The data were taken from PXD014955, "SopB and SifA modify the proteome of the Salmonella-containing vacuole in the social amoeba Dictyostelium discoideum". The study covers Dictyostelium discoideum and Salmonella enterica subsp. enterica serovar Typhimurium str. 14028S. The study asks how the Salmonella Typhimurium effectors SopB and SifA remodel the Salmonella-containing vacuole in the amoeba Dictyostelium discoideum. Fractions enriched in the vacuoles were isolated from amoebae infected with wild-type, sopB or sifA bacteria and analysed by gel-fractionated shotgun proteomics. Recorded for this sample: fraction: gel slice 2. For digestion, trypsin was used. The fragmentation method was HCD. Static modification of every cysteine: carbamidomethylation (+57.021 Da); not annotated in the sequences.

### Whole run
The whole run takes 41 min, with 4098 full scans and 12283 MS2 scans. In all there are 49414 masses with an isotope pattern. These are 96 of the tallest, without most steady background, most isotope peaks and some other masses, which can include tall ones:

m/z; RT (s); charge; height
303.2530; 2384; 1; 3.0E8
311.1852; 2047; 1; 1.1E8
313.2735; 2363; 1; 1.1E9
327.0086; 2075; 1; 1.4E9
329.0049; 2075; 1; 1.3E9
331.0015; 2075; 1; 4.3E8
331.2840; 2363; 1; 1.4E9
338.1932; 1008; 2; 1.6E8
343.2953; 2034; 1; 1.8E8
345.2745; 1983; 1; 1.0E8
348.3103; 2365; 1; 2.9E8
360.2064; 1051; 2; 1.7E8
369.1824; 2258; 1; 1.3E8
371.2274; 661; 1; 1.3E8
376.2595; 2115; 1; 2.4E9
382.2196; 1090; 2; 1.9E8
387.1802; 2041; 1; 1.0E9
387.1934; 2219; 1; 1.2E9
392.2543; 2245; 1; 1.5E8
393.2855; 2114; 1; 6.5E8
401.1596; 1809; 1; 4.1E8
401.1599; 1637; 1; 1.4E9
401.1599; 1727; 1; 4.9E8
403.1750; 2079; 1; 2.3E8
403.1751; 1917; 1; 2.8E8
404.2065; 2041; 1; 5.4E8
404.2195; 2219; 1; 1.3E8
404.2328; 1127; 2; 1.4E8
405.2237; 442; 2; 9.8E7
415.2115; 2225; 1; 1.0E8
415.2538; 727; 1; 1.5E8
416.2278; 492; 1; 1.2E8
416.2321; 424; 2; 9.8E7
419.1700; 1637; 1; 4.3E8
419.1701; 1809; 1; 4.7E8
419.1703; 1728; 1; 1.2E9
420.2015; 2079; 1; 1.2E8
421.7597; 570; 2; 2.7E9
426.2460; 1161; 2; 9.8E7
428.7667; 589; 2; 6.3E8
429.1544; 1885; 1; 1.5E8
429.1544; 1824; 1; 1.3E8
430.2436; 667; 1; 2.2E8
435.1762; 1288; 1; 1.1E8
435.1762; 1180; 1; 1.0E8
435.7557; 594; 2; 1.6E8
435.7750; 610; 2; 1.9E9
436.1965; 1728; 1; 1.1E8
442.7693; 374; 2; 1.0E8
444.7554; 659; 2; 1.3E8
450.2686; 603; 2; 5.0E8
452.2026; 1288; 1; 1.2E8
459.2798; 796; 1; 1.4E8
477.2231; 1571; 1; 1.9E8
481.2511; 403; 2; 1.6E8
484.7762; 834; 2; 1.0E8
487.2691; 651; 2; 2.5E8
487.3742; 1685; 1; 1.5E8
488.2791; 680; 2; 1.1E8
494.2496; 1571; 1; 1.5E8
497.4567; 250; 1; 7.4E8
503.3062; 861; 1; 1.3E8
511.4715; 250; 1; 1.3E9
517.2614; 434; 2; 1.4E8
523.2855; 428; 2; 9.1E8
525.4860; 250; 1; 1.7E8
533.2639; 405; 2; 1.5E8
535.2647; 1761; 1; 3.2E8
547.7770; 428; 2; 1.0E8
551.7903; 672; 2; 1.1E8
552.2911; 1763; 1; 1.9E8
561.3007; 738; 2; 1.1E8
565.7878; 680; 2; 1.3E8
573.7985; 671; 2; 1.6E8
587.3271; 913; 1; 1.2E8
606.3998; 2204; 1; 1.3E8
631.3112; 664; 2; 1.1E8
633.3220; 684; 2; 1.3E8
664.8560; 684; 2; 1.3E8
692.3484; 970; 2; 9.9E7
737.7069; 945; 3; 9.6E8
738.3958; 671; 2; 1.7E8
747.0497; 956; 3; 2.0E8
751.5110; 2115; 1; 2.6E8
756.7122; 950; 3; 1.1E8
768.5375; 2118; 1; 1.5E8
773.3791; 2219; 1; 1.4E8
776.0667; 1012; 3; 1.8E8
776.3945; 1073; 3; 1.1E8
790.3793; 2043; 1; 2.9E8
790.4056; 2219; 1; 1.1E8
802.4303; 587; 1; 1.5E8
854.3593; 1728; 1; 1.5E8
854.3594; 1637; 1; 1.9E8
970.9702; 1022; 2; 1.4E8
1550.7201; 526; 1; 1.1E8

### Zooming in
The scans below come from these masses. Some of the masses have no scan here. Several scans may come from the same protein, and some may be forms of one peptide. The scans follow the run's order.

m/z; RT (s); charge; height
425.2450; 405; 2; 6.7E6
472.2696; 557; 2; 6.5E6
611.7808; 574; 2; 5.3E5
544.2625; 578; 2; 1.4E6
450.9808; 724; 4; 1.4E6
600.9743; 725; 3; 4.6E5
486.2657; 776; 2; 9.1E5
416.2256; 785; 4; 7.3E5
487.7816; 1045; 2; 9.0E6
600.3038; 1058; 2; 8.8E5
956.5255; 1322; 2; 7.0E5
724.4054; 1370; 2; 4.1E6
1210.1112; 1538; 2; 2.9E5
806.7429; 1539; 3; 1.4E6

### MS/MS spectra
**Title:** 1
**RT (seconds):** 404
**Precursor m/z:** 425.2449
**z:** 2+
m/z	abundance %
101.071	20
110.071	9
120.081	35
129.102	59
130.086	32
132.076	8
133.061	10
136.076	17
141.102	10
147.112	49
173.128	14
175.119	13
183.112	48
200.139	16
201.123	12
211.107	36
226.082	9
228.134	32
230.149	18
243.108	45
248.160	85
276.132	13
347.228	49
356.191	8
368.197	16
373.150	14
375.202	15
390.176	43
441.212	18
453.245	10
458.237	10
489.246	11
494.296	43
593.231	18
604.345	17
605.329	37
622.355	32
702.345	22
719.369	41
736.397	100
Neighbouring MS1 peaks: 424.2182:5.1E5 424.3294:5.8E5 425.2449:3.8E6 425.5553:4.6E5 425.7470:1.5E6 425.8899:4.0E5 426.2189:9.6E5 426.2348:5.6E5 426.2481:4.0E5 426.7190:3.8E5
ID: LNQFVTK (99%)
Source protein: NACHT domain-containing protein (DDB_G0293032, Q54CE3)
Fragment ions:
* 101.071 = imm. Q
* 120.081 = imm. F
* 129.102 = y_1-H2O
* 130.086 = y_1-NH3
* 147.112 = y_1
* 173.128 = internal VT-CO
* 183.112 = internal VT-H2O
* 200.139 = a_2
* 201.123 = internal VT
* 211.107 = b_2-NH3
* 228.134 = b_2
* 230.149 = y_2-H2O
* 243.108 = internal NQ
* 248.160 = y_2
* 276.132 = internal QF
* 347.228 = y_3
* 356.191 = b_3
* 375.202 = internal QFV
* 390.176 = internal NQF
* 489.246 = internal NQFV
* 494.296 = y_4
* 604.345 = y_5-H2O
* 605.329 = y_5-NH3
* 622.355 = y_5
* 719.369 = y_6-NH3
* 736.397 = y_6

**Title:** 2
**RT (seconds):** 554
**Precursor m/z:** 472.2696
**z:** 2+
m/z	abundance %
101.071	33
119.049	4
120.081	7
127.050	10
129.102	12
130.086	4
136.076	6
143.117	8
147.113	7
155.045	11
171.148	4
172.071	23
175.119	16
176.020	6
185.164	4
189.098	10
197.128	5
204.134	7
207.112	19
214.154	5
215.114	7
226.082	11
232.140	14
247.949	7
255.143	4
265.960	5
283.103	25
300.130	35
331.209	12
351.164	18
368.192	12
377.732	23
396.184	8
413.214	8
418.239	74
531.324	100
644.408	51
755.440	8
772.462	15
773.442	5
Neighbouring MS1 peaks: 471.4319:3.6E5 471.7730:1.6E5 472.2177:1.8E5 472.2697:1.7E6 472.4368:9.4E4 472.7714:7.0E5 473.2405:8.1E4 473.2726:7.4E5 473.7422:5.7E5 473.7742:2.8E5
ID: GNQLISVGR (99%)
Source protein: NACHT domain-containing protein (DDB_G0293032, Q54CE3)
Fragment ions:
* 101.071 = imm. Q
* 155.045 = b_2-NH3
* 172.071 = b_2
* 175.119 = y_1
* 215.114 = y_2-NH3
* 232.140 = y_2
* 283.103 = b_3-NH3
* 300.130 = b_3
* 331.209 = y_3
* 377.732 = y_7-H2O^2
* 396.184 = b_4-NH3
* 413.214 = b_4
* 418.239 = y_4
* 531.324 = y_5
* 644.408 = y_6
* 755.440 = y_7-NH3
* 772.462 = y_7

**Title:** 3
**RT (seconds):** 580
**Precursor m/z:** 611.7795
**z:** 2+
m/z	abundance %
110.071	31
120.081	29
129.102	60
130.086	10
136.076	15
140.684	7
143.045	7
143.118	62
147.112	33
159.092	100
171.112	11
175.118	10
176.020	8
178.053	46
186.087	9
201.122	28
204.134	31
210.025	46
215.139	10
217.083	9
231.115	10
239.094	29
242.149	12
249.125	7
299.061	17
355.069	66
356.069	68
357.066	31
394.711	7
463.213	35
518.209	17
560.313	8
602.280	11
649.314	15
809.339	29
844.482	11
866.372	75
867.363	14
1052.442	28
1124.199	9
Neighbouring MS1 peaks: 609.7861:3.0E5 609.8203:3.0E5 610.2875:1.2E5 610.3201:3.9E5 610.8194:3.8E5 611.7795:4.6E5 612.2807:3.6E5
ID: AVWGCSVSGDGK (99%)
Source protein: NACHT domain-containing protein (DDB_G0293032, Q54CE3)
Fragment ions:
* 129.102 = y_1-H2O
* 130.086 = y_1-NH3
* 143.118 = a_2
* 147.112 = y_1
* 159.092 = imm. W
* 171.112 = b_2
* 204.134 = y_2
* 463.213 = y_5
* 518.209 = y_10-NH3^2
* 649.314 = y_7
* 809.339 = y_8
* 866.372 = y_9
* 1052.442 = y_10

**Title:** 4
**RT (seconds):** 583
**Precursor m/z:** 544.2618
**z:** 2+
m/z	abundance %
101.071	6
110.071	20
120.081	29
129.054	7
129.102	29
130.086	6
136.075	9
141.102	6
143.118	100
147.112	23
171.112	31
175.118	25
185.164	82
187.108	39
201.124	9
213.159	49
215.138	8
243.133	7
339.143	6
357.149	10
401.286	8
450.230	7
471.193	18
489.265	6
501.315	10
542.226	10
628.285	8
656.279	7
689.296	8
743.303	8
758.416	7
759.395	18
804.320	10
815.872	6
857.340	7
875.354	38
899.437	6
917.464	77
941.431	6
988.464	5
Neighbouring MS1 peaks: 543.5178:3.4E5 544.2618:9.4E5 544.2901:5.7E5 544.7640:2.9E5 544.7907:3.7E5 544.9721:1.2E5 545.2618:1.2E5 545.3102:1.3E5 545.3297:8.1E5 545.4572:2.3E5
ID: VLADFAGGHSN (99%)
Source protein: NACHT domain-containing protein (DDB_G0293032, Q54CE3)
Fragment ions:
* 110.071 = imm. H
* 120.081 = imm. F
* 185.164 = a_2
* 213.159 = b_2
* 339.143 = y_3-H2O
* 357.149 = y_3
* 471.193 = y_5
* 542.226 = y_6
* 689.296 = y_7
* 804.320 = y_8
* 857.340 = y_9-H2O
* 875.354 = y_9

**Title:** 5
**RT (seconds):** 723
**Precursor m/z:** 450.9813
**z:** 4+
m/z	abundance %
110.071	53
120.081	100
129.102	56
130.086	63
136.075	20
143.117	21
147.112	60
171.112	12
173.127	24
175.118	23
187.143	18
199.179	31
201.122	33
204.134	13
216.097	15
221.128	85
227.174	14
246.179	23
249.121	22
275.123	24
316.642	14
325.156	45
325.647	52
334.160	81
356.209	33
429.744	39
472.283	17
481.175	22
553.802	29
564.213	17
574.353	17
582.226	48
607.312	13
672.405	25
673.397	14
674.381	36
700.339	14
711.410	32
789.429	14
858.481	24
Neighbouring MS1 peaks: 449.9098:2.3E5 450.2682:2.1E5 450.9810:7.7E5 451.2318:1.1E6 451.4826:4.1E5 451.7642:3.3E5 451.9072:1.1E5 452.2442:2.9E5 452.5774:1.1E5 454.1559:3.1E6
ID: GGDHNTITFFHNTIVK (99%)
Source protein: NACHT domain-containing protein (DDB_G0293032, Q54CE3)
Fragment ions:
* 110.071 = imm. H
* 120.081 = imm. F
* 129.102 = y_1-H2O
* 130.086 = y_1-NH3
* 147.112 = y_1
* 216.097 = internal NT
* 221.128 = internal TF-CO
* 246.179 = y_2
* 249.121 = internal TF
* 356.209 = y_6^2
* 429.744 = y_7^2
* 481.175 = b_5
* 553.802 = y_9^2
* 564.213 = b_6-H2O
* 574.353 = y_5
* 582.226 = b_6
* 711.410 = y_6
* 858.481 = y_7

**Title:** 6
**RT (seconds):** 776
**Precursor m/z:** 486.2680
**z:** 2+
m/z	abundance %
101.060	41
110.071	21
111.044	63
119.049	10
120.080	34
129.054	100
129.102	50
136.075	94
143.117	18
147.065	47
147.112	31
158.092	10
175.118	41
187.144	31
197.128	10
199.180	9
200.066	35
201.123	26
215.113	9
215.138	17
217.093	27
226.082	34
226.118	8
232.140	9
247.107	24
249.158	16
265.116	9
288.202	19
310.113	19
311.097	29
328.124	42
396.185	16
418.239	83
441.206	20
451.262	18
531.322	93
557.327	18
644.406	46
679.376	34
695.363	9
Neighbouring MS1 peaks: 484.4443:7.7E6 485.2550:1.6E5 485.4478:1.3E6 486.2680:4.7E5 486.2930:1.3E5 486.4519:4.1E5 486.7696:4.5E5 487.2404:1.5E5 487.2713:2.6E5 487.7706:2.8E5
Relative to scan 2, this peptide measures about 28.00 Da heavier. The peaks in common include that scan's y_1, y_2, y_4, y_5 and y_6. Shifted by that mass: that scan's b_2 to 200.066, b_3 to 328.124, b_4 to 441.206.
ID: (fo)-GNQLISVGR (85%)
Source protein: NACHT domain-containing protein (DDB_G0293032, Q54CE3)
Fragment ions:
* 158.092 = y_1-NH3
* 175.118 = y_1
* 200.066 = b_2
* 215.113 = y_2-NH3
* 232.140 = y_2
* 310.113 = b_3-H2O
* 311.097 = b_3-NH3
* 328.124 = b_3
* 418.239 = y_4
* 441.206 = b_4
* 531.322 = y_5
* 644.406 = y_6

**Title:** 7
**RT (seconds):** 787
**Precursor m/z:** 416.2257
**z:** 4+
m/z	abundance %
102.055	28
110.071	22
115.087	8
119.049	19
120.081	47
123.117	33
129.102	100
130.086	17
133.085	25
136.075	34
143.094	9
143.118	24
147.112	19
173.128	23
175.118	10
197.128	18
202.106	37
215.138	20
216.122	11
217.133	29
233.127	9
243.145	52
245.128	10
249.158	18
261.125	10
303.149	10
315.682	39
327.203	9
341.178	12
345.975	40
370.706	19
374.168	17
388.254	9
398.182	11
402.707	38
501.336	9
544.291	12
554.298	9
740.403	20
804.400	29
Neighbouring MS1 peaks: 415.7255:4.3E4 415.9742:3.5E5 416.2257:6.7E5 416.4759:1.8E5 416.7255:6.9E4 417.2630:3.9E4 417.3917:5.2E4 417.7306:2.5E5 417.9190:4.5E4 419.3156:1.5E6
ID: LKPFEELPYHLM(ox)K with an M+1 precursor (70%)
Source protein: NACHT domain-containing protein (DDB_G0293032, Q54CE3), if the peptide is right
Fragment ions:
* 102.055 = imm. E
* 110.071 = imm. H
* 120.081 = imm. F
* 129.102 = y_1-H2O
* 130.086 = y_1-NH3
* 136.075 = imm. Y
* 147.112 = y_1
* 370.706 = y_6-CH4SO^2
* 374.168 = internal PFE
* 398.182 = internal PYH
* 402.707 = y_6^2
* 544.291 = y_4
* 554.298 = p^3
* 804.400 = y_6

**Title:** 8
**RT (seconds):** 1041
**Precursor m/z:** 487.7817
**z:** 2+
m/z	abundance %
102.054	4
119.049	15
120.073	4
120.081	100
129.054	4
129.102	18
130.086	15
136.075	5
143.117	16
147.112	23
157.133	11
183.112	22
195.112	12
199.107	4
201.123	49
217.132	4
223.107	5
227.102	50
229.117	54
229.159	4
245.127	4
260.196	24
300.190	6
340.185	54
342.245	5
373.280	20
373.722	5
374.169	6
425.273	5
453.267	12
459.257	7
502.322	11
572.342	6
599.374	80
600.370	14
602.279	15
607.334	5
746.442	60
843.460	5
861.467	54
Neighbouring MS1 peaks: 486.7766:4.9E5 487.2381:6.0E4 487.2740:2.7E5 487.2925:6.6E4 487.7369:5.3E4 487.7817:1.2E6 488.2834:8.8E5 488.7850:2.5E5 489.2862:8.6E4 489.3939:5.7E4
ID: IDFPEILK (99%)
Source protein: NACHT domain-containing protein (DDB_G0293032, Q54CE3)
Fragment ions:
* 102.054 = imm. E
* 120.081 = imm. F
* 129.102 = y_1-H2O
* 130.086 = y_1-NH3
* 147.112 = y_1
* 199.107 = internal PE-CO
* 201.123 = a_2
* 217.132 = internal FP-CO
* 227.102 = internal PE
* 229.117 = b_2
* 245.127 = internal FP
* 260.196 = y_2
* 300.190 = y_5^2
* 340.185 = internal PEI
* 373.280 = y_3
* 373.722 = y_6^2
* 374.169 = internal FPE
* 453.267 = internal PEIL
* 502.322 = y_4
* 599.374 = y_5
* 602.279 = b_5
* 746.442 = y_6
* 843.460 = y_7-H2O
* 861.467 = y_7

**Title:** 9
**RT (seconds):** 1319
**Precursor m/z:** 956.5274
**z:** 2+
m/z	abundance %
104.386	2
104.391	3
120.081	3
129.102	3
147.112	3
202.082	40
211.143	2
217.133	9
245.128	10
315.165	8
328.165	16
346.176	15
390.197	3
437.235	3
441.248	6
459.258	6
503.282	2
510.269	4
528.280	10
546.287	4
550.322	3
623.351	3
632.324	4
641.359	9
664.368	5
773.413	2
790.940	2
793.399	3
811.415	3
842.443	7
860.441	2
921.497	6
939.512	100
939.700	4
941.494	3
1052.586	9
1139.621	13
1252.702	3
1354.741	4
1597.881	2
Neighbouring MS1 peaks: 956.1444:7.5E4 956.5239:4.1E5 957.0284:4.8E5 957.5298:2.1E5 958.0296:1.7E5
ID: SNIPFTLSLPPLEINEK (99%)
Source protein: NACHT domain-containing protein (DDB_G0293032, Q54CE3)
Fragment ions:
* 120.081 = imm. F
* 129.102 = y_1-H2O
* 147.112 = y_1
* 202.082 = b_2
* 211.143 = internal IP
* 217.133 = internal PF-CO
* 245.128 = internal PF
* 315.165 = b_3
* 328.165 = internal PFT-H2O
* 346.176 = internal PFT
* 390.197 = y_3
* 437.235 = internal PPLE
* 459.258 = internal IPFT
* 503.282 = y_4
* 546.287 = internal PFTLS
* 550.322 = internal PPLEI
* 632.324 = y_5
* 664.368 = internal PPLEIN
* 773.413 = b_7
* 790.940 = y_14-NH3^2
* 842.443 = b_8-H2O
* 860.441 = b_8
* 921.497 = y_8-H2O
* 939.512 = y_8
* 1052.586 = y_9
* 1139.621 = y_10
* 1252.702 = y_11
* 1597.881 = y_14

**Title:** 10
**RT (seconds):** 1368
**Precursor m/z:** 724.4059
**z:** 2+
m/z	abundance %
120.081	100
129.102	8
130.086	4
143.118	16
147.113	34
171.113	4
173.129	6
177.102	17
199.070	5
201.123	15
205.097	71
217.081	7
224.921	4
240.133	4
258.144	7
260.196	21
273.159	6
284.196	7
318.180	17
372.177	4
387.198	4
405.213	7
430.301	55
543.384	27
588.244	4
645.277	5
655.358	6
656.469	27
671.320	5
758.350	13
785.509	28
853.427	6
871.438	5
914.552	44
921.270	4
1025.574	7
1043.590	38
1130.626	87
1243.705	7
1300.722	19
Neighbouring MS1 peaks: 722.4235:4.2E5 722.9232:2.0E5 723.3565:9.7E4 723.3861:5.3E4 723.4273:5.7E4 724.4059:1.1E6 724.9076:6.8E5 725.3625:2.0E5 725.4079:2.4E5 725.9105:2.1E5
ID: FGLSEEELLGLLK (99%)
Source protein: NACHT domain-containing protein (DDB_G0293032, Q54CE3)
Fragment ions:
* 120.081 = imm. F
* 129.102 = y_1-H2O
* 130.086 = y_1-NH3
* 143.118 = internal GL-CO
* 147.113 = y_1
* 171.113 = internal GL
* 173.129 = internal LS-CO
* 177.102 = a_2
* 199.070 = internal SE-H2O
* 201.123 = internal LS
* 205.097 = b_2
* 217.081 = internal SE
* 240.133 = internal GLS-H2O
* 258.144 = internal GLS
* 260.196 = y_2
* 284.196 = internal LLG
* 318.180 = b_3
* 372.177 = internal EEL
* 387.198 = b_4-H2O
* 405.213 = b_4
* 430.301 = y_4
* 543.384 = y_5
* 656.469 = y_6
* 785.509 = y_7
* 914.552 = y_8
* 1025.574 = y_9-H2O
* 1043.590 = y_9
* 1130.626 = y_10
* 1243.705 = y_11
* 1300.722 = y_12

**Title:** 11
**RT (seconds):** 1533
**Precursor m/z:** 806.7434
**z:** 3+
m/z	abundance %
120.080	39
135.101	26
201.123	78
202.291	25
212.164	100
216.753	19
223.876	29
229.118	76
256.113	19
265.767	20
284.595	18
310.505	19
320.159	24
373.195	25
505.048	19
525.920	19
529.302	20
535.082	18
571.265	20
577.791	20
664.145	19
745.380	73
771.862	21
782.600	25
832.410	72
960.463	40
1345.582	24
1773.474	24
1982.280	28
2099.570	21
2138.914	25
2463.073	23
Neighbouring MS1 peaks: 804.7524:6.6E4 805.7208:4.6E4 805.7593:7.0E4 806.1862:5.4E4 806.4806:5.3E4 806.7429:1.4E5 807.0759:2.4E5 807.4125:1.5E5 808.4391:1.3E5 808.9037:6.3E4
ID: DLVENFIGSLQEIQSPSLSGER (60%)
Source protein: NACHT domain-containing protein (DDB_G0293032, Q54CE3), if the peptide is right
Fragment ions:
* 120.080 = imm. F
* 201.123 = a_2
* 229.118 = b_2
* 373.195 = y_7^2
* 571.265 = b_5
* 745.380 = y_7
* 832.410 = y_8
* 960.463 = y_9

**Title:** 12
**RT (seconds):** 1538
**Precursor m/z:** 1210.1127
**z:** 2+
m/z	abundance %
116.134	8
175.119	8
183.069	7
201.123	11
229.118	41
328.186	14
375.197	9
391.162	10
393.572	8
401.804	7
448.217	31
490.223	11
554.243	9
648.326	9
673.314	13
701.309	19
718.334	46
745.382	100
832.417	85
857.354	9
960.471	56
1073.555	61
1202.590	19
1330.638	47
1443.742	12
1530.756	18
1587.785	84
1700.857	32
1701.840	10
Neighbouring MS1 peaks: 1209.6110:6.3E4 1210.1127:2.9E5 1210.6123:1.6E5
ID: DLVENFIGSLQEIQSPSLSGER with an M+1 precursor (99%)
Source protein: NACHT domain-containing protein (DDB_G0293032, Q54CE3)
Fragment ions:
* 175.119 = y_1
* 201.123 = a_2
* 229.118 = b_2
* 328.186 = b_3
* 391.162 = internal ENF
* 448.217 = y_4
* 554.243 = b_5-NH3
* 648.326 = y_6
* 701.309 = b_6-NH3
* 718.334 = b_6
* 745.382 = y_7
* 832.417 = y_8
* 960.471 = y_9
* 1073.555 = y_10
* 1202.590 = y_11
* 1330.638 = y_12
* 1443.742 = y_13
* 1530.756 = y_14
* 1587.785 = y_15
* 1700.857 = y_16

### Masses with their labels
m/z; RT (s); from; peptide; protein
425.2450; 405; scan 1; LNQFVTK; NACHT domain-containing protein (Q54CE3)
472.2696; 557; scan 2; GNQLISVGR; NACHT domain-containing protein (Q54CE3)
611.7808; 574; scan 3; AVWGCSVSGDGK; NACHT domain-containing protein (Q54CE3)
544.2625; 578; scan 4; VLADFAGGHSN; NACHT domain-containing protein (Q54CE3)
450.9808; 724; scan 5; GGDHNTITFFHNTIVK; NACHT domain-containing protein (Q54CE3)
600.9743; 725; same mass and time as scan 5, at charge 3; GGDHNTITFFHNTIVK; NACHT domain-containing protein (Q54CE3)
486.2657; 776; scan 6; (fo)-GNQLISVGR; NACHT domain-containing protein (Q54CE3)
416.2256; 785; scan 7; LKPFEELPYHLM(ox)K with an M+1 precursor (uncertain); NACHT domain-containing protein (Q54CE3), if the peptide is right
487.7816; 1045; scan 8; IDFPEILK; NACHT domain-containing protein (Q54CE3)
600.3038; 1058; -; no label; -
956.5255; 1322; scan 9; SNIPFTLSLPPLEINEK; NACHT domain-containing protein (Q54CE3)
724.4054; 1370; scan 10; FGLSEEELLGLLK; NACHT domain-containing protein (Q54CE3)
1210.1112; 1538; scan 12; DLVENFIGSLQEIQSPSLSGER with an M+1 precursor; NACHT domain-containing protein (Q54CE3)
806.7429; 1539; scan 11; DLVENFIGSLQEIQSPSLSGER (uncertain); NACHT domain-containing protein (Q54CE3), if the peptide is right

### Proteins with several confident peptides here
- Scans 1, 2, 3, 4, 5, 6, 8, 9, 10 and 12: 9 peptides of NACHT domain-containing protein (DDB_G0293032, Q54CE3). These scans cover residues 495-502, 562-578, 629-635, 673-685, 715-730, 836-857, 992-1000 and 1013-1035 of its 1565 residues. Scans 7 and 11 may belong here too.